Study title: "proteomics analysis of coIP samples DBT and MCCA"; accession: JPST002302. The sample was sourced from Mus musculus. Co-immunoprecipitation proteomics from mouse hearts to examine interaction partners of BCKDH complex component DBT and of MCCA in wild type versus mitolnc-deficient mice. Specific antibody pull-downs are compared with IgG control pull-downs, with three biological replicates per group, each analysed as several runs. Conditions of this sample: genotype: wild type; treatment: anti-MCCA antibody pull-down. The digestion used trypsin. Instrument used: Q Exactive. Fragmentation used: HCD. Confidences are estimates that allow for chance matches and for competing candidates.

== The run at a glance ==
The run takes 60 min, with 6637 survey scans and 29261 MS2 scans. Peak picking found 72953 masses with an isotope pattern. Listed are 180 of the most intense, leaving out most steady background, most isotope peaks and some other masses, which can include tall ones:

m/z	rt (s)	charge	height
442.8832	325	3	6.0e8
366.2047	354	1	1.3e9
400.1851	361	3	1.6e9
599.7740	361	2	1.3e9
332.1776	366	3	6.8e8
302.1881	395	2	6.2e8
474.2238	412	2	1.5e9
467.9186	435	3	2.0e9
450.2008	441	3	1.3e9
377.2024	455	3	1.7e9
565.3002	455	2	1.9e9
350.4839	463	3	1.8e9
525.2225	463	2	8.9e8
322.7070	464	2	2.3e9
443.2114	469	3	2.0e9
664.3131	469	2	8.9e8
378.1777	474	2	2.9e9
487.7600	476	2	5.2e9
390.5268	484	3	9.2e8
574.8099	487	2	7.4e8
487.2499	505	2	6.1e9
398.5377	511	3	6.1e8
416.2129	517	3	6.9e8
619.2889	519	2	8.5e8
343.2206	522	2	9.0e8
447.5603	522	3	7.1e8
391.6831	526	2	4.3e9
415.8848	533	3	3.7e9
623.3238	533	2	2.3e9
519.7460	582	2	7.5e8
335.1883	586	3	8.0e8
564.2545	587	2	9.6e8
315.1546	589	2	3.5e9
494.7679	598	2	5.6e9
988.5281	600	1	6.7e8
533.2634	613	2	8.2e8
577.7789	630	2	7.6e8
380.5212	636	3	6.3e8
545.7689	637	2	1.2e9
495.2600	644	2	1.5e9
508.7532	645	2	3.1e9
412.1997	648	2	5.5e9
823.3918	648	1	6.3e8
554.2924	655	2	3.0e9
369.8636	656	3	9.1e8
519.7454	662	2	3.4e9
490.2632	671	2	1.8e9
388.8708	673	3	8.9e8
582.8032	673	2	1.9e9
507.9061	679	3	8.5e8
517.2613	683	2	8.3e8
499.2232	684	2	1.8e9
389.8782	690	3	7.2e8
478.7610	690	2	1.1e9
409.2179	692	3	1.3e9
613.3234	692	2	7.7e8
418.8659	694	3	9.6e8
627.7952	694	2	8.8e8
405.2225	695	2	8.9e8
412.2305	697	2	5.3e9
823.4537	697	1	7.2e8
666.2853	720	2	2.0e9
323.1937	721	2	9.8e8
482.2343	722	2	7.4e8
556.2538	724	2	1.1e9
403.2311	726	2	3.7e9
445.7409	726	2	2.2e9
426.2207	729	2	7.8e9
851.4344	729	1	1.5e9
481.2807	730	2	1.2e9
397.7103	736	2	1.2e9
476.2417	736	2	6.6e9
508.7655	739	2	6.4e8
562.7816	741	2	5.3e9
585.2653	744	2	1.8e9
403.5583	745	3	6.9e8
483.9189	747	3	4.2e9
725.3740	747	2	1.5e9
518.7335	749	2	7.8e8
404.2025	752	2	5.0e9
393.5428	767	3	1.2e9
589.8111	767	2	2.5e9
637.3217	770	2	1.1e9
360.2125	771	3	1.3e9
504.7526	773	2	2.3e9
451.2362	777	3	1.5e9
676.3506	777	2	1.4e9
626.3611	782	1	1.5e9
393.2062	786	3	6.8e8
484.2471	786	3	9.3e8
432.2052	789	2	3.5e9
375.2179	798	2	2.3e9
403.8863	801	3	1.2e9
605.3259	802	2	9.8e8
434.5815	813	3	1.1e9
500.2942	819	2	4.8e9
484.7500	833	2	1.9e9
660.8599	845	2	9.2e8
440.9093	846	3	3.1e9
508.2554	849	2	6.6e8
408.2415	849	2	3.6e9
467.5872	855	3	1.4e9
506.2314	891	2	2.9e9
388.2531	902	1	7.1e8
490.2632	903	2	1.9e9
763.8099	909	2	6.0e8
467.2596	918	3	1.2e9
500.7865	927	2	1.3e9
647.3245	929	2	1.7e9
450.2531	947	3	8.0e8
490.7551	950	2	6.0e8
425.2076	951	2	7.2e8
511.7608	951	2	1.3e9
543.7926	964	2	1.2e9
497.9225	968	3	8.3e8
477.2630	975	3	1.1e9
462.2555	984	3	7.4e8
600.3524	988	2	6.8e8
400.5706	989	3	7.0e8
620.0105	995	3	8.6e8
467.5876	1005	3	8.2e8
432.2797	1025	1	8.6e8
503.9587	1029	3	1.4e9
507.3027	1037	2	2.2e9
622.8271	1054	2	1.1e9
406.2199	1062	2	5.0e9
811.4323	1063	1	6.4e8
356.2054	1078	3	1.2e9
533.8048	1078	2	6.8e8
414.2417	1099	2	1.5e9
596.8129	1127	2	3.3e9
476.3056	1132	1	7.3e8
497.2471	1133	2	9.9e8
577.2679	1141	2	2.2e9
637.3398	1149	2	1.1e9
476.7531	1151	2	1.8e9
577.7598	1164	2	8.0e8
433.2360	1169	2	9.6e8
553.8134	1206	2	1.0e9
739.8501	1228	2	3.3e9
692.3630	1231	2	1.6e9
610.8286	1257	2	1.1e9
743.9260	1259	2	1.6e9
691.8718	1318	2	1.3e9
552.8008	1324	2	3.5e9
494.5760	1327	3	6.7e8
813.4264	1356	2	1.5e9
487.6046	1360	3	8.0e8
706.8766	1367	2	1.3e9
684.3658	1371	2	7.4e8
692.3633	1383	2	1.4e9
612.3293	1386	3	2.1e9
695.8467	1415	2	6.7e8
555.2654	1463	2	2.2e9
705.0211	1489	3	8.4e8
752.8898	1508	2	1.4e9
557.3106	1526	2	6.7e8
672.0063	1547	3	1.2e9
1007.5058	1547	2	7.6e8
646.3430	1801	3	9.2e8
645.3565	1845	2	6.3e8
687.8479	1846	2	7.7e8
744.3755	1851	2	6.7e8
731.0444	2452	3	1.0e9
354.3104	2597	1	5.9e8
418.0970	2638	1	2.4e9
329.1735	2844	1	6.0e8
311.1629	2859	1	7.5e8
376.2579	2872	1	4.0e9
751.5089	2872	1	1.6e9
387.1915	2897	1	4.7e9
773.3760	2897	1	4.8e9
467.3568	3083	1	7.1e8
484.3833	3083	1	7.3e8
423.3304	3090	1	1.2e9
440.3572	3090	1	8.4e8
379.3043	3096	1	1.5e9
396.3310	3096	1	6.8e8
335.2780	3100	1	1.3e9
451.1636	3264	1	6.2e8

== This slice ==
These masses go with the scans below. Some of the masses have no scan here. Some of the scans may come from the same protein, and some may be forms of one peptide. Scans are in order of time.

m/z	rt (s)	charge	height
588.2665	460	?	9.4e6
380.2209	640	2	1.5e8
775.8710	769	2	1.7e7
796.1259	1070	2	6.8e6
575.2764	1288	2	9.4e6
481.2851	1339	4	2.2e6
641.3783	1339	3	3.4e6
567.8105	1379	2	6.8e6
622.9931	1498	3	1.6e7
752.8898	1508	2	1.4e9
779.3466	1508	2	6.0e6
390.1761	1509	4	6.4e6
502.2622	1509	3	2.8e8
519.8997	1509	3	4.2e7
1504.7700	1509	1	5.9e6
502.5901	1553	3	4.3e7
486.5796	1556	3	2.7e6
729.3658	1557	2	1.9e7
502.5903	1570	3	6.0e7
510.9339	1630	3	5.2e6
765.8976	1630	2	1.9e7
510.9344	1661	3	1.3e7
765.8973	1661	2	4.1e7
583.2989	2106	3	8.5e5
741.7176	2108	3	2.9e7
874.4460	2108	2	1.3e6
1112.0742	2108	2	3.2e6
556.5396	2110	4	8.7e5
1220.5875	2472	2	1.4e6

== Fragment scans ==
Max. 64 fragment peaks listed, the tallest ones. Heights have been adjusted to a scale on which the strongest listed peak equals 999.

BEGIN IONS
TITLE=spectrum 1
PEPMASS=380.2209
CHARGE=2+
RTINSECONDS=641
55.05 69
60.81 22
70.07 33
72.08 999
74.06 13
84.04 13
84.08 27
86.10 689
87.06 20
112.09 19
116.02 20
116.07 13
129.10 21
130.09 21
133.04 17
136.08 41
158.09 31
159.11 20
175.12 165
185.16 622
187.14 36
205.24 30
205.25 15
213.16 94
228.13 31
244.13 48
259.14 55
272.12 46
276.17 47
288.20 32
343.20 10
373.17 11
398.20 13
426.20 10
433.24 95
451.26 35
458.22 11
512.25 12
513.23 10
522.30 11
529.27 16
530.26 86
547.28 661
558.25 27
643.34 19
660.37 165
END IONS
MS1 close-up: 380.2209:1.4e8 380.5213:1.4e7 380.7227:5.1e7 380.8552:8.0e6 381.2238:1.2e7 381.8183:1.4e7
Best match: not identified

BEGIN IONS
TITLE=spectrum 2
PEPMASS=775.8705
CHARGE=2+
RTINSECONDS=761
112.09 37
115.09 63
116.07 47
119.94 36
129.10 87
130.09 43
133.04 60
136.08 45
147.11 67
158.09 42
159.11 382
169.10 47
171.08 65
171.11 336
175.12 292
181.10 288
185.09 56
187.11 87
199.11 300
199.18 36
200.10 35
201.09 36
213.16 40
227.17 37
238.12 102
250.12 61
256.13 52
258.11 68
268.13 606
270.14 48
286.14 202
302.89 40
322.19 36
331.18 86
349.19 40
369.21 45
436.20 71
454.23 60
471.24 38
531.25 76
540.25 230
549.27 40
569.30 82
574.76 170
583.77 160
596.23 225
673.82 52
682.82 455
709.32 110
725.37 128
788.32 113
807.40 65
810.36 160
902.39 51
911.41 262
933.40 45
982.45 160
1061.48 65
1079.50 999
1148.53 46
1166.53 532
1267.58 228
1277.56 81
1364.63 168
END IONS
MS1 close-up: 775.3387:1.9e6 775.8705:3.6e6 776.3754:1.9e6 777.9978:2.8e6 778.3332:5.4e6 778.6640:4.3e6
Best match: SVPTSPATTIC[Carbamidomethyl]SSDK (firm)
Annotation: y1-H2O at 129.10, y1-NH3 at 130.09, imm C(cam) at 133.04, y1 at 147.11, a2 at 159.11, b2-H2O at 169.10, PT-CO internal at 171.11, PT-H2O internal at 181.10, SP internal at 185.09, b2 at 187.11, PT internal at 199.11, SPA-H2O internal at 238.12, SPA internal at 256.13, PTS-H2O internal at 268.13, PAT internal at 270.14, PTS internal at 286.14, y4 at 436.20, b5-H2O at 454.23, y10-H2O 2+ at 531.25, y10 2+ at 540.25, y11-H2O 2+ at 574.76, y11 2+ at 583.77, y5 at 596.23, y13-H2O 2+ at 673.82, y13 2+ at 682.82, y6 at 709.32, y7 at 810.36, y8 at 911.41, y9 at 982.45, y10-H2O at 1061.48, y10 at 1079.50, y11-H2O at 1148.53, y11 at 1166.53, y12 at 1267.58, y13 at 1364.63

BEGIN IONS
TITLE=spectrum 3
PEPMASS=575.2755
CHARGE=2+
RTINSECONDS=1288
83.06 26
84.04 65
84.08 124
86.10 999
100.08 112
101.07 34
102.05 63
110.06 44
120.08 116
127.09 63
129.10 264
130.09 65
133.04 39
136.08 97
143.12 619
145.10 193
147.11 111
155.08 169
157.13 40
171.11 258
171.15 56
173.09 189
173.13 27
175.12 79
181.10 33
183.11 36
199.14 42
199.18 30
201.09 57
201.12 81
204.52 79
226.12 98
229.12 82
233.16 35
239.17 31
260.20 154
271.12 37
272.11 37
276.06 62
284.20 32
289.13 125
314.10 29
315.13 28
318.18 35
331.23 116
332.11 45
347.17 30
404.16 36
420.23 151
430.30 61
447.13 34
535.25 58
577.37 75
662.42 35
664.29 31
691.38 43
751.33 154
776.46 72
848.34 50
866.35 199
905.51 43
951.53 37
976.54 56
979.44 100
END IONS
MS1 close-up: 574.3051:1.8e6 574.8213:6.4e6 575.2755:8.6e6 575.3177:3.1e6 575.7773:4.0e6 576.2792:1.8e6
Best match: GLLDSEDC[Carbamidomethyl]KL (firm)
Annotation: imm E-H2O at 84.04, imm K-NH3 at 84.08, imm L/I at 86.10, imm E at 102.05, imm C(cam) at 133.04, a2 at 143.12, b2 at 171.11, LD-CO internal at 201.12, LD internal at 229.12, y2 at 260.20, DC[Carbamidomethyl] internal at 276.06, b3 at 284.20, C[Carbamidomethyl]K internal at 289.13, DSE-H2O internal at 314.10, DSE internal at 332.11, DC[Carbamidomethyl]K internal at 404.16, y3 at 420.23, DSED internal at 447.13, y4 at 535.25, y5 at 664.29, y6 at 751.33, y7-H2O at 848.34, y7 at 866.35, y8 at 979.44

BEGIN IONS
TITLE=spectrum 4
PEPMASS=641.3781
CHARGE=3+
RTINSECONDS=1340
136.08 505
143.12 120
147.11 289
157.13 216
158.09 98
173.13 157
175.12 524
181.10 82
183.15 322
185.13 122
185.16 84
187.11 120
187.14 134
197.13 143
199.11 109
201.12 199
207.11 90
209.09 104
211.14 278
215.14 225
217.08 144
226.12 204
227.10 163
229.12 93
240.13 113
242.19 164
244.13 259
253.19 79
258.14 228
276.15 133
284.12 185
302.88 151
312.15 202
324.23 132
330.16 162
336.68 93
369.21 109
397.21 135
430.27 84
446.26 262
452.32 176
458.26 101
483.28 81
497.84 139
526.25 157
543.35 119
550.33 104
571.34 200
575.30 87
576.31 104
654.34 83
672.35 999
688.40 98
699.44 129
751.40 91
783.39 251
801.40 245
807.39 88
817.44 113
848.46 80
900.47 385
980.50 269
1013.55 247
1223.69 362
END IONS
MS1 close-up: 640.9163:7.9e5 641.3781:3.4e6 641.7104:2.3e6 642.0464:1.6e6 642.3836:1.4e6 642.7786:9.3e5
Best match: KDTIIKPLLVEPEGLEK (firm)
From: Alpha-2-macroglobulin (A2M, Q7SIH1, Bos taurus), a common contaminant
Annotation: y1 at 147.11, PL-CO internal at 183.15, TI-CO internal at 187.14, TI-H2O internal at 197.13, VE-CO internal at 201.12, PL internal at 211.14, TI internal at 215.14, DT internal at 217.08, b2-H2O at 226.12, b2-NH3 at 227.10, VE internal at 229.12, IK internal at 242.19, b2 at 244.13, y2-H2O at 258.14, y2 at 276.15, PEG internal at 284.12, DTI-H2O internal at 312.15, PLL internal at 324.23, DTI internal at 330.16, y6 2+ at 336.68, PEGL internal at 397.21, a4 at 430.27, y4 at 446.26, IIKP internal at 452.32, b4 at 458.26, PEGLE internal at 526.25, a5 at 543.35, b5 at 571.34, y5 at 575.30, y6-H2O at 654.34, y6 at 672.35, b6 at 699.44, y7-H2O at 783.39, y7 at 801.40, y8 at 900.47, y9 at 1013.55, y11 at 1223.69

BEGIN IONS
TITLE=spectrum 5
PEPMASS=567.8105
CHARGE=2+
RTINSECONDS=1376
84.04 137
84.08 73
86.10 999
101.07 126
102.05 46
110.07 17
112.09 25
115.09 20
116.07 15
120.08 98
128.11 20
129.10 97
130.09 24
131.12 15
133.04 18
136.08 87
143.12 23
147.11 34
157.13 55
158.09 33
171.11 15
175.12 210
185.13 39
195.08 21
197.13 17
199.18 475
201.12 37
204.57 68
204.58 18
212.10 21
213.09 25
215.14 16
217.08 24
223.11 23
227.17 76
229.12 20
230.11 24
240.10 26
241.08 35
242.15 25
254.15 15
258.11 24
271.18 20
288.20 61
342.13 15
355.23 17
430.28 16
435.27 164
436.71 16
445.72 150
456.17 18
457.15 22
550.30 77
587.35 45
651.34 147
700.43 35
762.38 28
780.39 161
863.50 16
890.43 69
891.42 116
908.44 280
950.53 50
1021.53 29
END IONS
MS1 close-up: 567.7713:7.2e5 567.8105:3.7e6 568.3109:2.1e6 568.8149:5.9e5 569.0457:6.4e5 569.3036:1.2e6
Best match: LIQETDFLR (firm)
Annotation: imm E-H2O at 84.04, imm L/I at 86.10, imm Q at 101.07, imm E at 102.05, imm R-NH3 at 112.09, imm F at 120.08, y1-NH3 at 158.09, y1 at 175.12, a2 at 199.18, TD internal at 217.08, b2 at 227.17, QE-CO internal at 230.11, QE-H2O internal at 240.10, IQ internal at 242.15, QE internal at 258.11, y2-NH3 at 271.18, y2 at 288.20, b3 at 355.23, y3 at 435.27, y7-H2O 2+ at 445.72, y4 at 550.30, y5 at 651.34, y6-H2O at 762.38, y6 at 780.39, y7-H2O at 890.43, y7-NH3 at 891.42, y7 at 908.44, y8 at 1021.53

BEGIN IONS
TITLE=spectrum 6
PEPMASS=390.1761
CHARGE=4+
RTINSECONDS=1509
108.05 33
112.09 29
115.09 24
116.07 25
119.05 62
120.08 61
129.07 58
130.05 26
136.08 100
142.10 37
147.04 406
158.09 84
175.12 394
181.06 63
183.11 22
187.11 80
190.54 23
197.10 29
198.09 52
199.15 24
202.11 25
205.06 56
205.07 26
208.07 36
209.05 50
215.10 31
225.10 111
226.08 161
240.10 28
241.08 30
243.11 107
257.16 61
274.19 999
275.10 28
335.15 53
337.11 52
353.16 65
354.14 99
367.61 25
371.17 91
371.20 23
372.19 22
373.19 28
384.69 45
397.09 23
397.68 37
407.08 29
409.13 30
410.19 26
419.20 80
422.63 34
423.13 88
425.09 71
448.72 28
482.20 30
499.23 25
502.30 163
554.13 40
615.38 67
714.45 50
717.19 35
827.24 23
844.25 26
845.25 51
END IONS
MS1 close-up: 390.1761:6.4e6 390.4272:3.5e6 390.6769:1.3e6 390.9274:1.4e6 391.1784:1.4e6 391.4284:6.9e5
Best match: QNQEYQVLLDVR with an iron(III) ion in place of three protons (+52.911 Da) (unlocalised) (good)
Annotation: imm R-NH3 at 112.09, imm Y at 136.08, y1-NH3 at 158.09, y1 at 175.12, DV-CO internal at 187.11, DV internal at 215.10, b2-H2O at 225.10, b2-NH3 at 226.08, b2 at 243.11, y2-NH3 at 257.16, y2 at 274.19, b3-H2O at 353.16, b3-NH3 at 354.14, b3 at 371.17, y3-H2O at 371.20, y3-NH3 at 372.19, y4 at 502.30, y5 at 615.38, y6 at 714.45

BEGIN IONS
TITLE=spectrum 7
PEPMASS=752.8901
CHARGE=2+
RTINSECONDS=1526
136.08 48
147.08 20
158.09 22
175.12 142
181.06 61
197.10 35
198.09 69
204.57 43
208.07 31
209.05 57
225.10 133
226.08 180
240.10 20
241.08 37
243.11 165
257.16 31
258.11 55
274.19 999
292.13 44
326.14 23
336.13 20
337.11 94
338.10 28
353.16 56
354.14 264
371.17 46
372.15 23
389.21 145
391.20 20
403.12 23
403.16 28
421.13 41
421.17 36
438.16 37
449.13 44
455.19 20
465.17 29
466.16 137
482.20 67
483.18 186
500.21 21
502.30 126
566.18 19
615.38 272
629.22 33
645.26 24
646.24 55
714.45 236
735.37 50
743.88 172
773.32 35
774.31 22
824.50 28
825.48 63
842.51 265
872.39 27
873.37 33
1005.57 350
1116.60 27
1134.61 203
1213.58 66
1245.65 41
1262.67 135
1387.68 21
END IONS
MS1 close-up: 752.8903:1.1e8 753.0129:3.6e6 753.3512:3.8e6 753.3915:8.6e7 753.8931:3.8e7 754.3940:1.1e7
Compared with scan 6, the neutral mass is about 52.91 Da lighter. Shared peaks include scan 6's b2, b3, y1, y2, y4, y5 and y6.
Best match: QNQEYQVLLDVR (firm)
Annotation: imm Y at 136.08, y1-NH3 at 158.09, y1 at 175.12, b2-H2O at 225.10, b2-NH3 at 226.08, QE-H2O internal at 240.10, b2 at 243.11, y2-NH3 at 257.16, QE internal at 258.11, y2 at 274.19, YQ internal at 292.13, b3-H2O at 353.16, b3-NH3 at 354.14, b3 at 371.17, NQE internal at 372.15, y3 at 389.21, YQV internal at 391.20, QEY-H2O internal at 403.16, QEY internal at 421.17, b4-H2O at 482.20, b4-NH3 at 483.18, b4 at 500.21, y4 at 502.30, y5 at 615.38, b5-H2O at 645.26, b5-NH3 at 646.24, y6 at 714.45, p-H2O 2+ at 743.88, b6-H2O at 773.32, b6-NH3 at 774.31, y7-H2O at 824.50, y7-NH3 at 825.48, y7 at 842.51, b7-H2O at 872.39, b7-NH3 at 873.37, y8 at 1005.57, y9-H2O at 1116.60, y9 at 1134.61, b10-H2O at 1213.58, y10-NH3 at 1245.65, y10 at 1262.67

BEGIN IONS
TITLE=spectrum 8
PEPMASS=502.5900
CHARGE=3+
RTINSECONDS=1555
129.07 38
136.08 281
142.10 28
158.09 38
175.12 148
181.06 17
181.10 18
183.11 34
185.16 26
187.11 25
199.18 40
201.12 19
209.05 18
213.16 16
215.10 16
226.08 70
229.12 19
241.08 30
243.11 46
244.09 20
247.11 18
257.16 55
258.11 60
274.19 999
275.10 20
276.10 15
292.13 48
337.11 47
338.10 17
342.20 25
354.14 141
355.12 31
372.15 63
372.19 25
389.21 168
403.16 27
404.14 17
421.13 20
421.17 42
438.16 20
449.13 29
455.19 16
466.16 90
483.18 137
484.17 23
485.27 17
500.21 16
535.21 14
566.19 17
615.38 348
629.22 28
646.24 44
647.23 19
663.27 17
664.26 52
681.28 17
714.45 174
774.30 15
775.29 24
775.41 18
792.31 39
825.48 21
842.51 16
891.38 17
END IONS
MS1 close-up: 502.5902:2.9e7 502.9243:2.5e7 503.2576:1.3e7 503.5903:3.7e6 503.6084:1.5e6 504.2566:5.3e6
Against scan 7, the neutral mass is about 0.98 Da heavier. The peaks in common include that scan's b2, y1, y2, y3, y5, y6 and y7. Moved by the same mass: scan 7's b3 to 372.15.
Best match: QNQ[Deamidated]EYQVLLDVR (fair) or QN[Deamidated]QEYQVLLDVR (speculative)
Too few site-determining ions to place the modification firmly.
Annotation, assuming the first: imm Y at 136.08, y1-NH3 at 158.09, y1 at 175.12, VL-CO internal at 185.16, DV-CO internal at 187.11, LD-CO internal at 201.12, VL internal at 213.16, DV internal at 215.10, b2-NH3 at 226.08, LD internal at 229.12, b2 at 243.11, NQ[Deamidated] internal at 244.09, y2-NH3 at 257.16, y2 at 274.19, YQ internal at 292.13, LLD internal at 342.20, b3-H2O at 354.14, b3-NH3 at 355.12, b3 at 372.15, y3-NH3 at 372.19, y3 at 389.21, EYQ-H2O internal at 403.16, EYQ internal at 421.17, b4-H2O at 483.18, b4-NH3 at 484.17, y4-NH3 at 485.27, y5 at 615.38, b5-H2O at 646.24, b5-NH3 at 647.23, b5 at 664.26, y6 at 714.45, b6-H2O at 774.30, b6-NH3 at 775.29, b6 at 792.31, y7-NH3 at 825.48, y7 at 842.51, b7 at 891.38

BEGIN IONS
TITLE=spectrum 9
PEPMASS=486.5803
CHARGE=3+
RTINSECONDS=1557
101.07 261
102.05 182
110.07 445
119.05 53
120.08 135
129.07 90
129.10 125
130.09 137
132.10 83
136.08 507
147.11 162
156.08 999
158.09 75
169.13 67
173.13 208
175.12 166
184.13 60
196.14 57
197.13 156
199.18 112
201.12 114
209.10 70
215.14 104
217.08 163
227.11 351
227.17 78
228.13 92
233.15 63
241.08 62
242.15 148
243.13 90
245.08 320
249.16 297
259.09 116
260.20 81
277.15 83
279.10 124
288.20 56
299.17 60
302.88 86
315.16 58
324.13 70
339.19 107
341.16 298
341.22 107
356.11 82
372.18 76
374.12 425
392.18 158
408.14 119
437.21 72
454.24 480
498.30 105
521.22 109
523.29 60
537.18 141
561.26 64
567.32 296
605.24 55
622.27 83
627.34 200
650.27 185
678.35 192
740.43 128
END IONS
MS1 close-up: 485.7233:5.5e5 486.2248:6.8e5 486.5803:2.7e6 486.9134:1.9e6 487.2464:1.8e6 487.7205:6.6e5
Best match: LYDEEIQILNAH (firm)
Annotation: imm Q at 101.07, imm E at 102.05, imm H at 110.07, imm Y at 136.08, y1 at 156.08, IL-CO internal at 199.18, y2-H2O at 209.10, EI-CO internal at 215.14, DE-CO internal at 217.08, y2 at 227.11, IL internal at 227.17, LN internal at 228.13, EE-H2O internal at 241.08, IQ internal at 242.15, EI internal at 243.13, DE internal at 245.08, a2 at 249.16, EE internal at 259.09, b2 at 277.15, YD internal at 279.10, LNA internal at 299.17, y3-NH3 at 324.13, y3 at 341.16, ILN internal at 341.22, DEE-H2O internal at 356.11, EEI internal at 372.18, DEE internal at 374.12, b3 at 392.18, YDE internal at 408.14, y4-NH3 at 437.21, y4 at 454.24, b4 at 521.22, YDEE internal at 537.18, y5 at 567.32, a5 at 622.27, b5 at 650.27, y6-NH3 at 678.35

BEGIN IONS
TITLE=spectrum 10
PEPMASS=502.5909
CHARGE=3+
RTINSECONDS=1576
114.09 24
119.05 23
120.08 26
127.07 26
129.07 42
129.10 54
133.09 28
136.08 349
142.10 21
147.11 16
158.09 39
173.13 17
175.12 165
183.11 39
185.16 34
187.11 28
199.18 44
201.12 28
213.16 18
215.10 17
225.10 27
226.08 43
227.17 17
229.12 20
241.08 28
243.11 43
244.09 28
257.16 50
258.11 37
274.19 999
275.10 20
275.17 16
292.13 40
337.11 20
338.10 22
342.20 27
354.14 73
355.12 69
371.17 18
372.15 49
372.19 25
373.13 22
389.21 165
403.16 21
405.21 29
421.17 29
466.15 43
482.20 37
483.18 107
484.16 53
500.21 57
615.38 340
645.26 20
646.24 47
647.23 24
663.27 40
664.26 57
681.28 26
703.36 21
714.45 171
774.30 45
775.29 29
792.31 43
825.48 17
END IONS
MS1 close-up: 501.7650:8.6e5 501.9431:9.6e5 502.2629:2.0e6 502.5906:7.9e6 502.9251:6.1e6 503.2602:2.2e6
Best match: QNQ[Deamidated]EYQVLLDVR (tentative) or QNQEYQ[Deamidated]VLLDVR (tentative)
Too few site-determining ions to place the modification firmly.
Annotation, assuming the first: imm Y at 136.08, y1-NH3 at 158.09, y1 at 175.12, VL-CO internal at 185.16, DV-CO internal at 187.11, LL-CO internal at 199.18, LD-CO internal at 201.12, VL internal at 213.16, DV internal at 215.10, b2-H2O at 225.10, b2-NH3 at 226.08, LL internal at 227.17, LD internal at 229.12, b2 at 243.11, NQ[Deamidated] internal at 244.09, y2-NH3 at 257.16, y2 at 274.19, YQ internal at 292.13, LLD internal at 342.20, b3-H2O at 354.14, b3-NH3 at 355.12, b3 at 372.15, y3-NH3 at 372.19, NQ[Deamidated]E internal at 373.13, y3 at 389.21, EYQ-H2O internal at 403.16, EYQ internal at 421.17, b4-H2O at 483.18, b4-NH3 at 484.16, y5 at 615.38, b5-H2O at 646.24, b5-NH3 at 647.23, b5 at 664.26, y6 at 714.45, b6-H2O at 774.30, b6-NH3 at 775.29, b6 at 792.31, y7-NH3 at 825.48

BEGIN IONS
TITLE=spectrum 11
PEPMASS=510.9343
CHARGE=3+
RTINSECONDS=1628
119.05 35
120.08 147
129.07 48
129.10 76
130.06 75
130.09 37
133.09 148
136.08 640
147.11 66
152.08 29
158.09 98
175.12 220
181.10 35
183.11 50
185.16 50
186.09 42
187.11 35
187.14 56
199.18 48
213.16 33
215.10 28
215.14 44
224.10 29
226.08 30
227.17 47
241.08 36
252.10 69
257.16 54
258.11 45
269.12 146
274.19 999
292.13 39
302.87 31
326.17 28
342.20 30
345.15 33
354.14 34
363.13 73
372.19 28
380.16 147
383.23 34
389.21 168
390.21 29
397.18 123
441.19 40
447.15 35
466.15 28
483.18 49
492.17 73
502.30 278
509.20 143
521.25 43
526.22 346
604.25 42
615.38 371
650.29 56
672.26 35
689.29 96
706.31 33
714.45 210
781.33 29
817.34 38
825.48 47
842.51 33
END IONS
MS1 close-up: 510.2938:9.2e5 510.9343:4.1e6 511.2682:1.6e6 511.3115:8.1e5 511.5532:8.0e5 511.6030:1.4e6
Compared with scan 7, the neutral mass is about 26.02 Da heavier. The peaks in common include that scan's y1, y2, y3, y4, y5, y6 and y7. Shifted by that mass: scan 7's b2 to 269.12, b3 to 397.18, b4 to 526.22.
Best match: [Delta:H(2)C(2)]-QNQEYQVLLDVR (good)
Annotation: imm Y at 136.08, y1-NH3 at 158.09, y1 at 175.12, VL-CO internal at 185.16, DV-CO internal at 187.11, LL-CO internal at 199.18, VL internal at 213.16, DV internal at 215.10, LL internal at 227.17, b2-NH3 at 252.10, y2-NH3 at 257.16, QE internal at 258.11, b2 at 269.12, y2 at 274.19, YQ internal at 292.13, LLD internal at 342.20, y3-NH3 at 372.19, b3-NH3 at 380.16, y3 at 389.21, b3 at 397.18, y4 at 502.30, b4-NH3 at 509.20, b4 at 526.22, y5 at 615.38, b5-NH3 at 672.26, b5 at 689.29, y6 at 714.45, b6 at 817.34, y7-NH3 at 825.48, y7 at 842.51

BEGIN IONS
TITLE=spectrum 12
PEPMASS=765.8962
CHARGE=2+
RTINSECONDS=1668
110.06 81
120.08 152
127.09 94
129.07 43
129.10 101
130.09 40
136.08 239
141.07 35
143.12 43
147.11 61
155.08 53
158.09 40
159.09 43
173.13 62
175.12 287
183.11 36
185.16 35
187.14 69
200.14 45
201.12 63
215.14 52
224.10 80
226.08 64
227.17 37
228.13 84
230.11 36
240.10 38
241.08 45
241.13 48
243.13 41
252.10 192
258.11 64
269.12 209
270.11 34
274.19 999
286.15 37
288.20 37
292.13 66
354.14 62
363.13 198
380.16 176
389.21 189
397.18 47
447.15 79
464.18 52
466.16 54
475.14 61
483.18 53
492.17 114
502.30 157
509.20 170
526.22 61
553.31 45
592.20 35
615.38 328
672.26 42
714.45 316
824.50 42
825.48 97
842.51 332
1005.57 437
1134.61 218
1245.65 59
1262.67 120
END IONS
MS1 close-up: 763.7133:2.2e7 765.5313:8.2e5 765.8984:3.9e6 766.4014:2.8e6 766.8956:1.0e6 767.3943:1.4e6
The same neutral mass as scan 11, in a different charge state. Recurring here: that scan's b4, y1, y2, y3, y4, y5, y6 and y7.
Best match: [Delta:H(2)C(2)]-QNQEYQVLLDVR (good)
Annotation: a1 at 127.09, imm Y at 136.08, b1 at 155.08, y1-NH3 at 158.09, y1 at 175.12, QV-CO internal at 200.14, LL internal at 227.17, QV internal at 228.13, QE-CO internal at 230.11, QE-H2O internal at 240.10, a2 at 241.13, b2-NH3 at 252.10, QE internal at 258.11, b2 at 269.12, y2 at 274.19, YQ internal at 292.13, b3-NH3 at 380.16, y3 at 389.21, b3 at 397.18, y4 at 502.30, b4-NH3 at 509.20, b4 at 526.22, y5 at 615.38, b5-NH3 at 672.26, y6 at 714.45, y7-H2O at 824.50, y7-NH3 at 825.48, y7 at 842.51, y8 at 1005.57, y9 at 1134.61, y10-NH3 at 1245.65, y10 at 1262.67

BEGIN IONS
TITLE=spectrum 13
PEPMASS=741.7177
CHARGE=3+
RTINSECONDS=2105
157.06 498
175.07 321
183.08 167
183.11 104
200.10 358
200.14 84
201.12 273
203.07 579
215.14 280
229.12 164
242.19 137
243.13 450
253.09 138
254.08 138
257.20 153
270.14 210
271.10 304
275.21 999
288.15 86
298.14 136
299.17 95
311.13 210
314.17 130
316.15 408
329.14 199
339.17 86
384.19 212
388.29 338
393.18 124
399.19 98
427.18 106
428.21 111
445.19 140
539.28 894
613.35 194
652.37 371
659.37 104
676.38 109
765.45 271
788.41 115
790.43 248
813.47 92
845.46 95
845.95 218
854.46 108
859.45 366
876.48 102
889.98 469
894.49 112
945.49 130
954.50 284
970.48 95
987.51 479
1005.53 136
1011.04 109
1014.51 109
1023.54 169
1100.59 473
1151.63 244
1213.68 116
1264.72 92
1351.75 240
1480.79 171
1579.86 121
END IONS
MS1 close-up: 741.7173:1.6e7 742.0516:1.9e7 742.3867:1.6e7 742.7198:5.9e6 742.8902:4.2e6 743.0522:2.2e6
Best match: SDLEAQVESLKEELLC[Trioxidation]LKK (good)
Annotation: a2 at 175.07, SL-H2O internal at 183.11, AQ internal at 200.10, SL internal at 201.12, b2 at 203.07, LE-CO internal at 215.14, DL internal at 229.12, LK internal at 242.19, LE internal at 243.13, y2-H2O at 257.20, y4 2+ at 270.14, y2 at 275.21, a3 at 288.15, b3-H2O at 298.14, AQV internal at 299.17, EAQ-H2O internal at 311.13, LEA internal at 314.17, b3 at 316.15, EAQ internal at 329.14, y3 at 388.29, C[Trioxidation]LK internal at 393.18, b4-H2O at 427.18, EAQV internal at 428.21, b4 at 445.19, y4 at 539.28, y5 at 652.37, y11 2+ at 676.38, y6 at 765.45, y13 2+ at 790.43, y14-H2O 2+ at 845.46, y14-NH3 2+ at 845.95, y14 2+ at 854.46, y7-H2O at 876.48, y15 2+ at 889.98, y7 at 894.49, y16-H2O 2+ at 945.49, y16 2+ at 954.50, y8-H2O at 1005.53, y17 2+ at 1011.04, y8 at 1023.54, y9 at 1151.63, y10 at 1264.72, y11 at 1351.75, y12 at 1480.79, y13 at 1579.86

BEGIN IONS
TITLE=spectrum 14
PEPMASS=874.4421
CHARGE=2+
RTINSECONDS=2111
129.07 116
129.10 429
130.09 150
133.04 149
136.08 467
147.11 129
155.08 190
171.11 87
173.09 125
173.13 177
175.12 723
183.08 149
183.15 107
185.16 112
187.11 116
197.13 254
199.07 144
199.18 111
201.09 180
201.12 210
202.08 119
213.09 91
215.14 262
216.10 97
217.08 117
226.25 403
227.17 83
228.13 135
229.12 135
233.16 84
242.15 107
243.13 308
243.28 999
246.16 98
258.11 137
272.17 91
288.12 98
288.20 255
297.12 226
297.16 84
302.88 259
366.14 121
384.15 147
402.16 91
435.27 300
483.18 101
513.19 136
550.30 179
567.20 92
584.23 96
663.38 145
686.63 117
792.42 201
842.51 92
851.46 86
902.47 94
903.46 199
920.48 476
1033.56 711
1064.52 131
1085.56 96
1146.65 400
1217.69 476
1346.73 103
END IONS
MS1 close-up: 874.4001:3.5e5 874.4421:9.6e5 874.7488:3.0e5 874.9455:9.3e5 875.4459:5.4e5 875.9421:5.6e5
Best match: EANSEALIQEIDFLR (firm)
Annotation: a2 at 173.09, y1 at 175.12, b2-H2O at 183.08, SE-H2O internal at 199.07, LI-CO internal at 199.18, b2 at 201.09, ID-CO internal at 201.12, NS internal at 202.08, EI-CO internal at 215.14, SE internal at 217.08, LI internal at 227.17, ID internal at 229.12, IQ internal at 242.15, EI internal at 243.13, QE internal at 258.11, SEA internal at 288.12, y2 at 288.20, b3-H2O at 297.12, b4-H2O at 384.15, b4 at 402.16, y3 at 435.27, b5-H2O at 513.19, y4 at 550.30, b6-H2O at 584.23, y5 at 663.38, y6 at 792.42, y7-H2O at 902.47, y7-NH3 at 903.46, y7 at 920.48, y8 at 1033.56, y9 at 1146.65, y10 at 1217.69, y11 at 1346.73

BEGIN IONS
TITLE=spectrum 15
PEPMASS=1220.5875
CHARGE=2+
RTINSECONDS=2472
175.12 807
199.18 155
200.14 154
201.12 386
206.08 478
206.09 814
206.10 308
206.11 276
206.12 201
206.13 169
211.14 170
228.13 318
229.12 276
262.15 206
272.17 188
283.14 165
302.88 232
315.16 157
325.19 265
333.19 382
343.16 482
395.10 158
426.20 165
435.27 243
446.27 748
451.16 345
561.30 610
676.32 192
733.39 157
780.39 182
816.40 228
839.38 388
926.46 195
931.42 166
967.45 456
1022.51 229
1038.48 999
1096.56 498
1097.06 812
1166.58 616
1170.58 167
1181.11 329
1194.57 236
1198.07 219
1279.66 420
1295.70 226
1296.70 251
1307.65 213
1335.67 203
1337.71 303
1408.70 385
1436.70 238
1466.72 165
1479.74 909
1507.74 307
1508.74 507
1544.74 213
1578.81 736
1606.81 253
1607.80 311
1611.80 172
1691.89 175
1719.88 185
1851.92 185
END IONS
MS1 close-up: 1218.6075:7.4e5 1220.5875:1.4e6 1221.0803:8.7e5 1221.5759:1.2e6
Best match: DLNMDC[Carbamidomethyl]IVAEIKAQYDDIASR (good)
Annotation: y1 at 175.12, KA internal at 200.14, a2 at 201.12, LN internal at 228.13, b2 at 229.12, y2 at 262.15, a3 at 315.16, y3 at 333.19, b3 at 343.16, y4 at 446.27, y5 at 561.30, y6 at 676.32, y7 at 839.38, y16 2+ at 926.46, b16-H2O 2+ at 931.42, y8 at 967.45, y9 at 1038.48, y10 at 1166.58, y11 at 1279.66, y12 at 1408.70, y13 at 1479.74, y14 at 1578.81, y15 at 1691.89, y16 at 1851.92

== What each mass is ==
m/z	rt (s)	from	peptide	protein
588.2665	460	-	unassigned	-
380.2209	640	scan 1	unassigned	-
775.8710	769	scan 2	SVPTSPATTIC[Carbamidomethyl]SSDK	-
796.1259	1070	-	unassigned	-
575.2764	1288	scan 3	GLLDSEDC[Carbamidomethyl]KL	-
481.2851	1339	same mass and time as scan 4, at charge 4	KDTIIKPLLVEPEGLEK	A2M of Bos taurus, a contaminant
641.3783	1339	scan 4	KDTIIKPLLVEPEGLEK	A2M of Bos taurus, a contaminant
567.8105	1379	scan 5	LIQETDFLR	-
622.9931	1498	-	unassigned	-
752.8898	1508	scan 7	QNQEYQVLLDVR	-
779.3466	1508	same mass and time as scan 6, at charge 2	QNQEYQVLLDVR + an iron(III) ion in place of three protons (+52.911 Da) (site open)	-
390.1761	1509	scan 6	QNQEYQVLLDVR with an iron(III) ion in place of three protons (+52.911 Da) (unlocalised)	-
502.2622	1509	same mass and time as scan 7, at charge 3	QNQEYQVLLDVR	-
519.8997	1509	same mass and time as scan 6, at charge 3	QNQEYQVLLDVR and an iron(III) ion in place of three protons (+52.911 Da), position not fixed by the fragments	-
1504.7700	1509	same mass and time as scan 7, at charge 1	QNQEYQVLLDVR	-
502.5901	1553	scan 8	QNQ[Deamidated]EYQVLLDVR (site uncertain)	-
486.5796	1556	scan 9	LYDEEIQILNAH	-
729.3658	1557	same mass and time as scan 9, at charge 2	LYDEEIQILNAH	-
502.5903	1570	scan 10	QNQ[Deamidated]EYQVLLDVR (site uncertain)	-
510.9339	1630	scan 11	[Delta:H(2)C(2)]-QNQEYQVLLDVR	-
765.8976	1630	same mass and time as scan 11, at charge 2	[Delta:H(2)C(2)]-QNQEYQVLLDVR	-
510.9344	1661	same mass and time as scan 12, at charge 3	[Delta:H(2)C(2)]-QNQEYQVLLDVR	-
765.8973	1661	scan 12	[Delta:H(2)C(2)]-QNQEYQVLLDVR	-
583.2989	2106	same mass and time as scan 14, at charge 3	EANSEALIQEIDFLR	-
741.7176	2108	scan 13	SDLEAQVESLKEELLC[Trioxidation]LKK	-
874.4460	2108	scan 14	EANSEALIQEIDFLR	-
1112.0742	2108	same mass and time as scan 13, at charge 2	SDLEAQVESLKEELLC[Trioxidation]LKK	-
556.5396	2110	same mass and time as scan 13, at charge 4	SDLEAQVESLKEELLC[Trioxidation]LKK	-
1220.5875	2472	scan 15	DLNMDC[Carbamidomethyl]IVAEIKAQYDDIASR	-